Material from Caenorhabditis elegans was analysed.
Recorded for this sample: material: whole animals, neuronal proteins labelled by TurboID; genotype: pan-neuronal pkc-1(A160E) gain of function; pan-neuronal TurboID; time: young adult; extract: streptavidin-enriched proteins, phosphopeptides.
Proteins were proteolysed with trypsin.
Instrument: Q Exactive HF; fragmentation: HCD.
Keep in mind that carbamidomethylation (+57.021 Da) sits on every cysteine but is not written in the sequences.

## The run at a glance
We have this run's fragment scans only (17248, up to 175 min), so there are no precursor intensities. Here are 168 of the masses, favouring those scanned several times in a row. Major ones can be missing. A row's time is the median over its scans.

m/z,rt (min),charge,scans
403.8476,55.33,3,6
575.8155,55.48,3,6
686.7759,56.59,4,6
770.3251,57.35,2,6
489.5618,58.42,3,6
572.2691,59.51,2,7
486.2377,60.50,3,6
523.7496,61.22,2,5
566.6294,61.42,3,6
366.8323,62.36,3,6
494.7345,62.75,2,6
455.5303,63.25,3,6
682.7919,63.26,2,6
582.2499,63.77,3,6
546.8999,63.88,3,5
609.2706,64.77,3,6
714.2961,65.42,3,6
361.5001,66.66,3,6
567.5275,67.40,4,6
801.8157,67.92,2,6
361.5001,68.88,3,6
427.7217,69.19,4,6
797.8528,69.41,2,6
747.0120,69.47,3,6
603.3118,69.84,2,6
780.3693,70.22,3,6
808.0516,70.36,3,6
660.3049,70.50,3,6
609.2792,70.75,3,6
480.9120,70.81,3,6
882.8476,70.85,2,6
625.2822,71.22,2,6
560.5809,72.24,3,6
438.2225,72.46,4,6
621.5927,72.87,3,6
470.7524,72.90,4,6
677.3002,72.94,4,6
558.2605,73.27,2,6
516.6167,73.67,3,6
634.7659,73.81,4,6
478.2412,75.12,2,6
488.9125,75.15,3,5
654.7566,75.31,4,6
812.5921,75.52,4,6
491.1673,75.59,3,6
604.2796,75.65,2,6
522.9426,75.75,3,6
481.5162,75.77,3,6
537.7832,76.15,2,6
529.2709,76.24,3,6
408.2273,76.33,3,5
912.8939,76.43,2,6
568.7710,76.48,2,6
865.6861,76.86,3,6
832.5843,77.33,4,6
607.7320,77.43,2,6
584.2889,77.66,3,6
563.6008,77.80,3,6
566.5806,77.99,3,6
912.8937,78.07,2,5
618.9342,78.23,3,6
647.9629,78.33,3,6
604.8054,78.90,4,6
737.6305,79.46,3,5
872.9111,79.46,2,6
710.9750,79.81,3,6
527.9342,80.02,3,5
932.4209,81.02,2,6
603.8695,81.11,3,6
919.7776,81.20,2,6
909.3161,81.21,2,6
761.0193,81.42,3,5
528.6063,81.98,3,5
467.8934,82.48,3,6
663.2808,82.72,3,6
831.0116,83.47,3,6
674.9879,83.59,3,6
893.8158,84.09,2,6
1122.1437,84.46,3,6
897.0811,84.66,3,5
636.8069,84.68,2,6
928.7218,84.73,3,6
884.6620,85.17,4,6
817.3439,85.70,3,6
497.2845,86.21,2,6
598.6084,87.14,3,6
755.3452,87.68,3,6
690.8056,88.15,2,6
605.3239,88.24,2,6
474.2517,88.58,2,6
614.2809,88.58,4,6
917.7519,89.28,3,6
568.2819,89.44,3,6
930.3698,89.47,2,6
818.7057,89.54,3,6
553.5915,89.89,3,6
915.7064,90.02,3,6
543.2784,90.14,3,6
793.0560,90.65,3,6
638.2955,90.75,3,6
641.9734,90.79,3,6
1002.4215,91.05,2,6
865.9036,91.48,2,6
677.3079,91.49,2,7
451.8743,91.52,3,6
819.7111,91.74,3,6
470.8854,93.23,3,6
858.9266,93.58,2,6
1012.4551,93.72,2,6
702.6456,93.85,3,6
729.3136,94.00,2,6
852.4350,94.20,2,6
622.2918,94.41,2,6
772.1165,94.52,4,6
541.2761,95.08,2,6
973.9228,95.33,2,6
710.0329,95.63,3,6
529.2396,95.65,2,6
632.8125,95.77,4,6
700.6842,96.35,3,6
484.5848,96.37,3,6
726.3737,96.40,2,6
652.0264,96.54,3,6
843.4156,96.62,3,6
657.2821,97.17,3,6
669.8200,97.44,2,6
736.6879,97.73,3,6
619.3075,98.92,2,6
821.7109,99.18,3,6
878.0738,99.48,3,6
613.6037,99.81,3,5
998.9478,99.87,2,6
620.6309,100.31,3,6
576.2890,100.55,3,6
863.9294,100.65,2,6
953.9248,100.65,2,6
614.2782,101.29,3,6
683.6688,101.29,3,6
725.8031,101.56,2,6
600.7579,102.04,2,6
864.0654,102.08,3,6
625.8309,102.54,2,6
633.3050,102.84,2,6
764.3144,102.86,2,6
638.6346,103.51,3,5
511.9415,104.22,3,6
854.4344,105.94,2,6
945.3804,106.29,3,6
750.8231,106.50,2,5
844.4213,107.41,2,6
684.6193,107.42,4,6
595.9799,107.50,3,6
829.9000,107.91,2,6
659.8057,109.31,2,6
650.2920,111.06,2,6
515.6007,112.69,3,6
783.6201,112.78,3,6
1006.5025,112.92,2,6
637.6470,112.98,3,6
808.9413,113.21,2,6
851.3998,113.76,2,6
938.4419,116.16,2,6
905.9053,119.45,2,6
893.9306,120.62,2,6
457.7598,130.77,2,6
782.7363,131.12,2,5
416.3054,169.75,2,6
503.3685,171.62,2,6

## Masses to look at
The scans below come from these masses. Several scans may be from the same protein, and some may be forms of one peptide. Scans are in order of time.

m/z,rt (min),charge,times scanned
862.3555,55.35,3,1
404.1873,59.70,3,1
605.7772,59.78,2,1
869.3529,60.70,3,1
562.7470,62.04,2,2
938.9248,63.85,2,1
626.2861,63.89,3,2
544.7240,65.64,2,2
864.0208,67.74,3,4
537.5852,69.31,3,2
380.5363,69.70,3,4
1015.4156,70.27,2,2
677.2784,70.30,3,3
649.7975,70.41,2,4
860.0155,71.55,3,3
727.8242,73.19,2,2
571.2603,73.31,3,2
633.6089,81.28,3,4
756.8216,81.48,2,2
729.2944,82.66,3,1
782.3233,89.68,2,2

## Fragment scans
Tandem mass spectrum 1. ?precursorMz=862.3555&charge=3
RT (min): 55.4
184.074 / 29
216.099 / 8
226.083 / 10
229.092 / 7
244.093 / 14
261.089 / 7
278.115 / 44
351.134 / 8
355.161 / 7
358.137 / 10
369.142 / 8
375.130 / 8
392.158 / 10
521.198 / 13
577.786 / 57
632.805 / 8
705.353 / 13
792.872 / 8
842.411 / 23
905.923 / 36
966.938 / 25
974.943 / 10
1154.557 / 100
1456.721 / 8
Peptide call: YNNESS[Phospho]PEQSSQPGSAHSSQQQK [more likely than not]; or YNNES[Phospho]SPEQSSQPGSAHSSQQQK [less likely]
Positional isomers that this scan does not fully resolve.
From: ARC105/Med15 mediator subunit C-terminal domain-containing protein (CELE_Y75B8A.8, Q9XW73)
Interpreted peaks under the best match:
  1154.56 y11
  577.79 y11++
  278.12 b2
  905.92 y17++
  842.41 y7
  244.09 NE internal
  521.20 b4
  705.35 y6
  392.16 b3
  226.08 NE-H2O internal
  358.14 NNE internal
  792.87 y15++
  632.81 y12-H2O++
  216.10 QS internal
  375.13 b3-NH3
  261.09 b2-NH3
  355.16 PEQ internal
  229.09 NN internal

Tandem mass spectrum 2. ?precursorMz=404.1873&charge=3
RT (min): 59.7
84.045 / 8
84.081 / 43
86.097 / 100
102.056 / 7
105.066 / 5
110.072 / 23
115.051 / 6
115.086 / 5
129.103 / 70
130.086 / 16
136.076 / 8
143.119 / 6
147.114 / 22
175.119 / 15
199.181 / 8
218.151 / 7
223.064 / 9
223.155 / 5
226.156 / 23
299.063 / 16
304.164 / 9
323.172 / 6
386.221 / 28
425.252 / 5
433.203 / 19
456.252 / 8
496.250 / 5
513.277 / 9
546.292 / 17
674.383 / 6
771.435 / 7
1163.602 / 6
Peptide call: SNS[Phospho]APKIEER [highly likely]
From: Innexin-10 (inx-10, Q22549)
Interpreted peaks:
  86.10 Imm-L/I
  84.08 Imm-K-NH3
  386.22 y6++
  226.16 PK internal
  433.20 y3
  546.29 y4
  175.12 y1
  513.28 y9-H3PO4++
  304.16 y2
  84.05 Imm-E-H2O
  456.25 y8-H3PO4++
  102.06 Imm-E
  771.44 y6
  674.38 y5

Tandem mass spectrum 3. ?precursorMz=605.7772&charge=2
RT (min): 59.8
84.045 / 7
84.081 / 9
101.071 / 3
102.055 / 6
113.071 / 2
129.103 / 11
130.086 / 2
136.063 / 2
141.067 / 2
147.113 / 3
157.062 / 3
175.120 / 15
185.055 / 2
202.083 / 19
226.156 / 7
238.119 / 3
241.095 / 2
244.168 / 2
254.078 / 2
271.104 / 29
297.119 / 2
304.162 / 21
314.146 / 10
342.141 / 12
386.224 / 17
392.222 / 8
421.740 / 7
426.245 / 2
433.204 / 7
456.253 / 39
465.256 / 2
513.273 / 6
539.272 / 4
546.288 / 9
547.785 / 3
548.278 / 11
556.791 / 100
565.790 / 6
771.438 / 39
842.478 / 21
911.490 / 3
Same neutral mass as scan 2, at another charge and at about the same time. Shared peaks include scan 2's y1, y2, y3, y4, y6 and y6++.
Peptide call: SNS[Phospho]APKIEER [almost certain]
From: Innexin-10 (inx-10, Q22549)
Interpreted peaks:
  556.79 prec-H3PO4++
  771.44 y6
  456.25 y8-H3PO4++
  271.10 b3-H3PO4
  842.48 y7
  304.16 y2
  202.08 b2
  386.22 y6++
  175.12 y1
  342.14 b4-H3PO4
  546.29 y4
  84.08 Imm-K-NH3
  84.05 Imm-E-H2O
  433.20 y3
  421.74 y7++
  226.16 PK internal
  102.06 Imm-E
  513.27 y9-H3PO4++
  911.49 y8-H3PO4
  185.06 b2-NH3

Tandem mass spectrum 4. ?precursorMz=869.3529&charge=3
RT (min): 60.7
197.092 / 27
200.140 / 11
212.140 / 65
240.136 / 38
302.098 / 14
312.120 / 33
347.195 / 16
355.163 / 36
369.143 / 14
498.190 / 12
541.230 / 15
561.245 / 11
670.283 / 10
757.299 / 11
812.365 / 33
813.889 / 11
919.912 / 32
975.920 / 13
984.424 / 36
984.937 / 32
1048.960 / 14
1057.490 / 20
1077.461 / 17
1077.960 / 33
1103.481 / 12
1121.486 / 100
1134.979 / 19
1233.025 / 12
Peptide call: AS[Phospho]VDGEESQSTDAKPQEM[Oxidation]SADAEK [highly likely]
From: CSD domain-containing protein (cey-2, P91306)
Interpreted peaks:
  1121.49 y10
  240.14 b3-H3PO4
  355.16 b4-H3PO4
  984.42 y18++
  1077.96 y20++ 13C
  812.37 y15++
  919.91 y17++
  1057.49 y10-CH4SO
  1134.98 y21++
  1077.46 y20++
  347.20 y3
  541.23 b6-H3PO4
  1048.96 y19++
  302.10 DGE internal
  975.92 y18-NH3++
  1103.48 y10-H2O
  561.25 y10++
  200.14 AK internal
  757.30 b8-H3PO4

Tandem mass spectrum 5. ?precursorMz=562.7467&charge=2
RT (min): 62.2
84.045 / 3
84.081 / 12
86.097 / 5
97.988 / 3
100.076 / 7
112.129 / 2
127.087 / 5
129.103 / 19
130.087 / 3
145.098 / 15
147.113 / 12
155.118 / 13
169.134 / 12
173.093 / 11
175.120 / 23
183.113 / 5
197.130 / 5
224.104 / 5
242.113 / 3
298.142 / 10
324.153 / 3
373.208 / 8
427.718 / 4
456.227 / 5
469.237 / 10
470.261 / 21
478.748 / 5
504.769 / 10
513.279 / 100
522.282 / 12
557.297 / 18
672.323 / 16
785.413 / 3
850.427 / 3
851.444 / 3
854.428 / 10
Peptide call: ATS[Phospho]LDSPPEK [almost certain]
From: Major facilitator superfamily (MFS) profile domain-containing protein (cima-1, O44130)
Interpreted peaks:
  470.26 y4
  129.10 y1-H2O
  557.30 y5
  672.32 y6
  145.10 a2
  147.11 y1
  84.08 Imm-K-NH3
  173.09 b2
  854.43 y8-H3PO4
  373.21 y3
  86.10 Imm-L/I
  427.72 y8-H3PO4++
  84.05 Imm-E-H2O
  785.41 y7
  242.11 b3-H3PO4
  130.09 y1-NH3

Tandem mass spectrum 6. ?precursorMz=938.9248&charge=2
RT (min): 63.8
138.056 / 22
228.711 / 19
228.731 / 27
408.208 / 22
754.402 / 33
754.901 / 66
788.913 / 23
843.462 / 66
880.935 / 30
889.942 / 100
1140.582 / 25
Peptide call: DSS[Phospho]PRNPEAPPIQSSSK [highly likely]
From: Serine/threonine-protein kinase sel-5 (sel-5, G5ECQ3)
Interpreted peaks:
  889.94 prec-H3PO4++
  843.46 y8
  754.40 y14++
  1140.58 y11
  788.91 y15-H3PO4++
  408.21 y4

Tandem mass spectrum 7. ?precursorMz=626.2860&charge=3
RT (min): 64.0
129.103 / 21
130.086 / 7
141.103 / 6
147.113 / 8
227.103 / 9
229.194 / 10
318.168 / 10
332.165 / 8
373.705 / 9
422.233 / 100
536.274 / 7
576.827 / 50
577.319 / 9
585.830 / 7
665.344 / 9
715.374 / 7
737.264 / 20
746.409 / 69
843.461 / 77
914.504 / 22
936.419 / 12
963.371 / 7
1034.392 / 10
Peptide call: DSS[Phospho]PRNPEAPPIQSSSK [more likely than not]; or DS[Phospho]SPRNPEAPPIQSSSK [less likely]
Positional isomers that this scan does not fully resolve.
From: Serine/threonine-protein kinase sel-5 (sel-5, G5ECQ3)
Interpreted peaks under the best match:
  422.23 y8++
  843.46 y8
  746.41 y7
  914.50 y9
  129.10 y1-H2O
  737.26 b6
  936.42 b9-H3PO4
  1034.39 b9
  665.34 PRNPEA internal
  227.10 PE internal
  373.71 y7++
  147.11 y1
  536.27 y5
  130.09 y1-NH3
  963.37 b8

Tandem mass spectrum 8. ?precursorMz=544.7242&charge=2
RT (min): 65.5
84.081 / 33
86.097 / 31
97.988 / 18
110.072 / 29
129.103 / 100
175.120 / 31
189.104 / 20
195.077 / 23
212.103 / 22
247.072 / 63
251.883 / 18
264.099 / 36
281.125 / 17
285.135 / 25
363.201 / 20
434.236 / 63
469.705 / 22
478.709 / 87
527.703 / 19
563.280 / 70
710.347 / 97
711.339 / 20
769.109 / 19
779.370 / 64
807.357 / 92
Peptide call: NPS[Phospho]FEATSR [almost certain]
From: Copine family protein 1 (cpna-1, H2KYS8)
Interpreted peaks:
  710.35 y6
  563.28 y5
  779.37 y7-H3PO4
  434.24 y4
  175.12 y1
  195.08 b2-NH3
  212.10 b2
  363.20 y3
  281.13 b3-H3PO4

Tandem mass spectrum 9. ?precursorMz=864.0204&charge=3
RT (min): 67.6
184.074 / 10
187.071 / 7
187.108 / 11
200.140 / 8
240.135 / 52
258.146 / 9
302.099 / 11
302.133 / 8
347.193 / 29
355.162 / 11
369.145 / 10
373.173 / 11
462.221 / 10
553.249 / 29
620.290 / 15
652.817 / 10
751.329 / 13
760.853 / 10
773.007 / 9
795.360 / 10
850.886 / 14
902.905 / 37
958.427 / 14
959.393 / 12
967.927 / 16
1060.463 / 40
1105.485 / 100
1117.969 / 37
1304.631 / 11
Against scan 4, the neutral mass is about 16.00 Da lighter. Shared peaks include scan 4's y3. Shifted by that mass, divided by the ion's charge: scan 4's y10 to 1105.49, y10++ to 553.25.
Peptide call: ASVDGEESQS[Phospho]TDAKPQEMSADAEK [about even]; or ASVDGEES[Phospho]QSTDAKPQEMSADAEK [less likely]; or ASVDGEESQST[Phospho]DAKPQEMSADAEK [less likely]
Positional isomers that this scan does not fully resolve.
From: CSD domain-containing protein (cey-2, P91306)
Interpreted peaks under the best match:
  1105.49 y10
  240.14 b3-H2O
  1060.46 y20-H3PO4++
  902.91 y17-H3PO4++
  1117.97 y21-H3PO4++
  553.25 y10++
  347.19 y3
  620.29 y6
  751.33 y7
  373.17 b4
  187.11 SV internal
  355.16 b4-H2O
  302.10 DGE internal
  1304.63 y12
  795.36 y15-H3PO4++
  652.82 y12++
  760.85 y14++
  462.22 y4
  258.15 b3
  302.13 y6-NH3++
  200.14 AK internal
  187.07 GE internal

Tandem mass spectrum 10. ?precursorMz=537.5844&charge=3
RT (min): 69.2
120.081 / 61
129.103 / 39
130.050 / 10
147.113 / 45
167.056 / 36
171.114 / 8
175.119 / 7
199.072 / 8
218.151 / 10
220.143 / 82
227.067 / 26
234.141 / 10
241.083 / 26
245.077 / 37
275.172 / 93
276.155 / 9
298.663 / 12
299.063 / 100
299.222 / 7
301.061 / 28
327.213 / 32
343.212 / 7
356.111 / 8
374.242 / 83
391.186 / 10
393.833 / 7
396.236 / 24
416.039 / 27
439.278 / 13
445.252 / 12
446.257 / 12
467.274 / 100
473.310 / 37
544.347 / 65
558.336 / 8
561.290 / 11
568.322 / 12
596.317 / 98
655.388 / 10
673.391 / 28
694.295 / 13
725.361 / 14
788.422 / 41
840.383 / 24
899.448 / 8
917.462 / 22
Peptide call: RAVS[Phospho]AEEDEAVVGAK [almost certain]
From: ARC105/Med15 mediator subunit C-terminal domain-containing protein (CELE_Y75B8A.8, Q9XW73)
Interpreted peaks:
  467.27 b5-H3PO4
  596.32 b6-H3PO4
  275.17 y3
  374.24 y4
  544.35 y6
  147.11 y1
  788.42 y8
  129.10 y1-H2O
  245.08 ED internal
  473.31 y5
  327.21 b3
  673.39 y7
  227.07 ED-H2O internal
  840.38 b8-H3PO4
  396.24 b4-H3PO4
  917.46 y9
  725.36 b7-H3PO4
  694.30 b6
  298.66 b6-H3PO4++
  218.15 y2
  234.14 b5-H3PO4++
  171.11 AV internal
  899.45 y9-H2O
  299.22 a3

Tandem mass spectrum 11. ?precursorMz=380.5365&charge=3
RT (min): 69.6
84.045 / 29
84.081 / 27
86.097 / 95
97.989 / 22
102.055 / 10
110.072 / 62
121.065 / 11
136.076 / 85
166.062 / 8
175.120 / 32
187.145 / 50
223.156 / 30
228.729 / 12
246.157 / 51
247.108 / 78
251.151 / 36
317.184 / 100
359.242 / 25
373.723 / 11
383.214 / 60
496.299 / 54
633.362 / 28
Peptide call: EYTIHIHAR [almost certain]
From: Large ribosomal subunit protein eL31 (rpl-31, Q9U332)
Interpreted peaks:
  317.18 y5++
  86.10 Imm-L/I
  136.08 Imm-Y
  110.07 Imm-H
  383.21 y3
  496.30 y4
  246.16 y2
  251.15 IH internal
  175.12 y1
  223.16 IH-CO internal
  84.05 Imm-E-H2O
  633.36 y5
  373.72 y6++
  102.06 a1

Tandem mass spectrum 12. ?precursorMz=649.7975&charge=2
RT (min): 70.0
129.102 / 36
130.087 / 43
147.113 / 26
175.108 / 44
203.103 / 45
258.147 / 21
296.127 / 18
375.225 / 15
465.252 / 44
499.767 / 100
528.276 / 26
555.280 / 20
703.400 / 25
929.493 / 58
Peptide call: TTS[Phospho]PETNLVEK [almost certain]
From: Chromo domain-containing protein cec-4 (cec-4, Q19972)
Interpreted peaks:
  499.77 y9-H3PO4++
  929.49 y8
  203.10 b2
  175.11 a2
  465.25 y8++
  130.09 y1-NH3
  129.10 y1-H2O
  147.11 y1
  703.40 y6
  258.15 y2-H2O
  555.28 PETNL internal
  375.23 y3

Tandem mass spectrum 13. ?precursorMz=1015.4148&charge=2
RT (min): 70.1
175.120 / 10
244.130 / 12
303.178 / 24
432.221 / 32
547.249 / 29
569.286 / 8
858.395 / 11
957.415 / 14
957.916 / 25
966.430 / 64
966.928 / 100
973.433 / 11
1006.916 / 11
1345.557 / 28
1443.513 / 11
Peptide call: KDETINEEDS[Phospho]EIDEQR [almost certain]
From: Serine/threonine-protein kinase sel-5 (sel-5, G5ECQ3)
Interpreted peaks:
  966.93 prec-H3PO4++ 13C
  966.43 prec-H3PO4++
  432.22 y3
  547.25 y4
  1345.56 y11-H3PO4
  303.18 y2
  244.13 b2
  858.40 y7-H3PO4
  973.43 y8-H3PO4
  175.12 y1

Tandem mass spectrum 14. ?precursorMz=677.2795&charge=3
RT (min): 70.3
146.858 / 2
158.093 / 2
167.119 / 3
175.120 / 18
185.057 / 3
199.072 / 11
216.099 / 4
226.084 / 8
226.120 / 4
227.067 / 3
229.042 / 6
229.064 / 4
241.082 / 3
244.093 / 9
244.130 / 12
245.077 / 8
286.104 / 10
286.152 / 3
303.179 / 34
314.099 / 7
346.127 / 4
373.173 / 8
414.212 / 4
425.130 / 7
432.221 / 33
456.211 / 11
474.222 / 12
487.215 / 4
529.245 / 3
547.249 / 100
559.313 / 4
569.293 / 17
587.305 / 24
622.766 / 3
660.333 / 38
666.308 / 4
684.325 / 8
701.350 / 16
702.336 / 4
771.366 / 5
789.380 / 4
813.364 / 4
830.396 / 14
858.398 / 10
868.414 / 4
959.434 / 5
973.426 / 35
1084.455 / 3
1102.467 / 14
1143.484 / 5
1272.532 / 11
Same neutral mass as scan 13, in a different charge state and at about the same time. The peaks in common include scan 13's b2, y1, y2, y3 and y4.
Peptide call: KDETINEEDS[Phospho]EIDEQR [almost certain]
From: Serine/threonine-protein kinase sel-5 (sel-5, G5ECQ3)
Interpreted peaks:
  547.25 y4
  660.33 y5
  973.43 y8-H3PO4
  303.18 y2
  432.22 y3
  587.31 b5
  175.12 y1
  569.29 b5-H2O
  701.35 b6
  830.40 b7
  1102.47 y9-H3PO4
  474.22 b4
  244.13 b2
  1272.53 b11-H3PO4
  456.21 b4-H2O
  858.40 y7-H3PO4
  244.09 NE internal
  373.17 b3
  226.08 NE-H2O internal
  684.33 b6-NH3
  245.08 DE internal
  771.37 y6-H2O
  1143.48 b10-H3PO4
  959.43 b8
  487.22 y8-H3PO4++
  559.31 a5
  226.12 b2-H2O
  813.36 b7-NH3
  216.10 NE-CO internal
  789.38 y6
  414.21 y3-H2O
  346.13 DET internal
  227.07 DE-H2O internal
  286.15 y2-NH3
  158.09 y1-NH3

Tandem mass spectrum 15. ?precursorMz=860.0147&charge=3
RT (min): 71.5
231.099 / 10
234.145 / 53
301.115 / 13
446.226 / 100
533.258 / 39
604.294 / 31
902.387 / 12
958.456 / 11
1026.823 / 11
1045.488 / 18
Peptide call: GAGDAADSSAVTESSESAS[Phospho]DVASPDSK [more likely than not]; or GAGDAADSSAVTESSES[Phospho]ASDVASPDSK [less likely]
Positional isomers that this scan does not fully resolve.
From: CSD domain-containing protein (cey-2, P91306)
Interpreted peaks under the best match:
  446.23 y4
  234.15 y2
  533.26 y5
  604.29 y6
  1045.49 y11-H3PO4
  301.12 b4
  902.39 b11
  958.46 y10-H3PO4
  231.10 TE internal

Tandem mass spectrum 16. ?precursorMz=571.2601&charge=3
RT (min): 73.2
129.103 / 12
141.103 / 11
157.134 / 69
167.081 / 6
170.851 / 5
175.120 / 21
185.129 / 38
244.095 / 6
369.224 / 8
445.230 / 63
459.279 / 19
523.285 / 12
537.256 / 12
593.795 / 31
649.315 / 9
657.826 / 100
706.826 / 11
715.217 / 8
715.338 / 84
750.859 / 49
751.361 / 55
Peptide call: IADGALS[Phospho]DSEVDRQR [almost certain]
From: LNS2/PITP domain-containing protein (lpin-1, Q9XXT5)
Interpreted peaks:
  657.83 y12-H3PO4++
  715.34 y13-H3PO4++
  157.13 a2
  445.23 y7++
  751.36 y14-H3PO4++ 13C
  750.86 y14-H3PO4++
  185.13 b2
  593.80 y10-H3PO4++
  175.12 y1
  459.28 y3
  523.29 b6-H2O
  537.26 y9-H3PO4++
  244.10 ADG internal

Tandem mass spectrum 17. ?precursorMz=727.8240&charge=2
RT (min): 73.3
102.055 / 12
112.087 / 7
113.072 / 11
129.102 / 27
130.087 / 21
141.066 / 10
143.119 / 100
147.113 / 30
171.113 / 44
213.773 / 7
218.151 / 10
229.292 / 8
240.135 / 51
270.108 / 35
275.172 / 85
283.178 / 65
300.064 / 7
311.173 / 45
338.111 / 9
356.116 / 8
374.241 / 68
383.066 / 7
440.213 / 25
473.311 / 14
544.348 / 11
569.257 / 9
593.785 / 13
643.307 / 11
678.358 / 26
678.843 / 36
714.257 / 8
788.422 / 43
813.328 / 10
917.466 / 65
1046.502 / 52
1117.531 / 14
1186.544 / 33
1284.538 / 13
Against scan 10, this peptide measures about 156.10 Da lighter. The peaks in common include scan 10's y1, y2, y3, y4, y5, y6, y8 and y9. Moved by the same mass: scan 10's b3 to 171.11 (b2 here).
Peptide call: AVS[Phospho]AEEDEAVVGAK [almost certain]
From: ARC105/Med15 mediator subunit C-terminal domain-containing protein (CELE_Y75B8A.8, Q9XW73)
Interpreted peaks:
  143.12 a2
  275.17 y3
  374.24 y4
  917.47 y9
  1046.50 y10
  240.14 b3-H3PO4
  311.17 b4-H3PO4
  171.11 b2
  788.42 y8
  678.84 prec-H3PO4++
  147.11 y1
  129.10 y1-H2O
  440.21 b5-H3PO4
  130.09 y1-NH3
  473.31 y5
  1117.53 y11
  1284.54 y12
  593.79 y12-H3PO4++
  102.06 Imm-E
  544.35 y6
  813.33 b8-H3PO4
  218.15 y2
  338.11 b3
  569.26 b6-H3PO4

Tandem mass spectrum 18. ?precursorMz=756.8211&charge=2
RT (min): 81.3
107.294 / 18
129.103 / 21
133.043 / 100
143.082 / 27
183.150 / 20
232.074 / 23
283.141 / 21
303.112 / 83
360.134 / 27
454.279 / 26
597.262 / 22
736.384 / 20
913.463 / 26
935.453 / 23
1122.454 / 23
Peptide call: AACAQCDALRS[Phospho]PI [highly likely]
From: Beclin homolog (bec-1, Q22592)
Interpreted peaks:
  133.04 Imm-C(cam)
  303.11 b3
  360.13 CAQ internal
  143.08 b2
  454.28 y4-H3PO4
  913.46 y8-H3PO4
  1122.45 y9-NH3
  232.07 AC internal
  597.26 y10-NH3++
  736.38 y6

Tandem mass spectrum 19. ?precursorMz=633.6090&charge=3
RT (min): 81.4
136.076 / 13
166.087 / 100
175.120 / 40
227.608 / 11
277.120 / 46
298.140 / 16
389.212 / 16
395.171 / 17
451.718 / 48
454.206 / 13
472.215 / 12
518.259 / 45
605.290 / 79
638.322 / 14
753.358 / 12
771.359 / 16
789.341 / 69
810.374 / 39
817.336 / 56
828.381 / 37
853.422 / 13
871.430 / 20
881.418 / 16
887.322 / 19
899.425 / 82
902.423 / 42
Peptide call: EADRIADGALS[Phospho]DSEVDR [almost certain]
From: LNS2/PITP domain-containing protein (lpin-1, Q9XXT5)
Interpreted peaks:
  899.43 b9
  605.29 y5
  789.34 y7-H3PO4
  451.72 y8-H3PO4++
  518.26 y4
  902.42 y8-H3PO4
  175.12 y1
  810.37 b8-H2O
  828.38 b8
  871.43 a9
  887.32 y7
  395.17 y7-H3PO4++
  881.42 b9-H2O
  389.21 y3
  771.36 b7
  638.32 b6-H2O
  454.21 b4-H2O
  753.36 b7-H2O
  472.22 b4
  227.61 b4-H2O++

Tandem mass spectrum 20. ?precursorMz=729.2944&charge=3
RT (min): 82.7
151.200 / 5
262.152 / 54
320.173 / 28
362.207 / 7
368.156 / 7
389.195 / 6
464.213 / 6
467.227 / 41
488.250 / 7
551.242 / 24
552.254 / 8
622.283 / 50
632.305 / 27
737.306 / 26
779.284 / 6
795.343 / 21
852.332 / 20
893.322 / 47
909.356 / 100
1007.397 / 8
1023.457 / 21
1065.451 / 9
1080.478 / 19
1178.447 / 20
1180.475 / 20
Peptide call: RYS[Phospho]YENIDGVGDDASSDSR [almost certain]
From: Serine/threonine-protein kinase sel-5 (sel-5, G5ECQ3)
Interpreted peaks:
  909.36 y9
  262.15 y2
  622.28 y6
  893.32 b6
  320.17 b2
  737.31 y7
  551.24 y5
  795.34 b6-H3PO4
  1023.46 b8-H3PO4
  852.33 y8
  1180.48 y12
  1178.45 b9
  1080.48 b9-H3PO4
  1065.45 y11
  552.25 b4-H3PO4
  779.28 b5
  389.20 b3-H3PO4
  464.21 y4

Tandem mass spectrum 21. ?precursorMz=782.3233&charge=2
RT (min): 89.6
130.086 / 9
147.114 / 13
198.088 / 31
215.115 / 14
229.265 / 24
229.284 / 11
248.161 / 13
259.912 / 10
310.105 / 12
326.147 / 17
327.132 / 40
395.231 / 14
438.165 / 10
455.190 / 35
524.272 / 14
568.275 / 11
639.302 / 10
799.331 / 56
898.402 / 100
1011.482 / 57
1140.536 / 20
Peptide call: AGS[Phospho]QEIVCDEFTK [almost certain]
From: Putative diacylglycerol kinase K06A1.6 (dgk-5, Q10024)
Interpreted peaks:
  898.40 y7
  1011.48 y8
  799.33 y6
  455.19 b5-H3PO4
  198.09 b3-H3PO4
  1140.54 y9
  326.15 b4-H3PO4
  395.23 y3
  524.27 y4
  147.11 y1
  248.16 y2
  568.28 b6-H3PO4
  639.30 y5
  130.09 y1-NH3

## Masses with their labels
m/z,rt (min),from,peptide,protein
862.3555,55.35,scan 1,YNNESS[Phospho]PEQSSQPGSAHSSQQQK (site uncertain),ARC105/Med15 mediator subunit C-terminal domain-containing protein (Q9XW73)
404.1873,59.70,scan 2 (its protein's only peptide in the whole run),SNS[Phospho]APKIEER,inx-10 (rests on one peptide)
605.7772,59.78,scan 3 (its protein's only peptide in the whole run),SNS[Phospho]APKIEER,inx-10 (rests on one peptide)
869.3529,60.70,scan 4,AS[Phospho]VDGEESQSTDAKPQEM[Oxidation]SADAEK,cey-2
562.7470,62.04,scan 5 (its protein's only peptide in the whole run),ATS[Phospho]LDSPPEK,cima-1 (rests on one peptide)
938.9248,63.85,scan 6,DSS[Phospho]PRNPEAPPIQSSSK,sel-5
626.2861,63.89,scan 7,DSS[Phospho]PRNPEAPPIQSSSK (site uncertain),sel-5
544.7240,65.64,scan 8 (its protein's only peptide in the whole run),NPS[Phospho]FEATSR,cpna-1 (rests on one peptide)
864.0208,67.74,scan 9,ASVDGEESQS[Phospho]TDAKPQEMSADAEK (site uncertain),cey-2
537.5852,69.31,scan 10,RAVS[Phospho]AEEDEAVVGAK,ARC105/Med15 mediator subunit C-terminal domain-containing protein (Q9XW73)
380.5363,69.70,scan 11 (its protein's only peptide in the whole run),EYTIHIHAR,rpl-31 (rests on one peptide)
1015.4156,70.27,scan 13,KDETINEEDS[Phospho]EIDEQR,sel-5
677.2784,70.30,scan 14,KDETINEEDS[Phospho]EIDEQR,sel-5
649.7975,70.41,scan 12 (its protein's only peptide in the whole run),TTS[Phospho]PETNLVEK,cec-4 (rests on one peptide)
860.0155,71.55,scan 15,GAGDAADSSAVTESSESAS[Phospho]DVASPDSK (site uncertain),cey-2
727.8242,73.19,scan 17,AVS[Phospho]AEEDEAVVGAK,ARC105/Med15 mediator subunit C-terminal domain-containing protein (Q9XW73)
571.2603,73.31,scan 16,IADGALS[Phospho]DSEVDRQR,lpin-1
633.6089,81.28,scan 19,EADRIADGALS[Phospho]DSEVDR,lpin-1
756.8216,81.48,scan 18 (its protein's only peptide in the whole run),AACAQCDALRS[Phospho]PI,bec-1 (rests on one peptide)
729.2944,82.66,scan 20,RYS[Phospho]YENIDGVGDDASSDSR,sel-5
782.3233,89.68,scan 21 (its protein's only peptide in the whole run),AGS[Phospho]QEIVCDEFTK,dgk-5 (rests on one peptide)

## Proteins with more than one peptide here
- Scans 1, 10 and 17: 3 peptides of ARC105/Med15 mediator subunit C-terminal domain-containing protein (CELE_Y75B8A.8, Q9XW73). These scans cover residues 499-513 and 667-689 of its 715 residues.
- Scans 4, 9 and 15: 2 peptides of CSD domain-containing protein (cey-2, P91306). These scans cover residues 162-185 and 205-231 of its 267 residues.
- Scans 6, 7, 13, 14 and 20: 3 peptides of Serine/threonine-protein kinase sel-5 (sel-5, G5ECQ3). These scans cover residues 358-374, 685-700 and 706-724 of its 1077 residues.
- Scans 16 and 19: 2 peptides of LNS2/PITP domain-containing protein (lpin-1, Q9XXT5). These scans cover residues 306-324 of its 794 residues.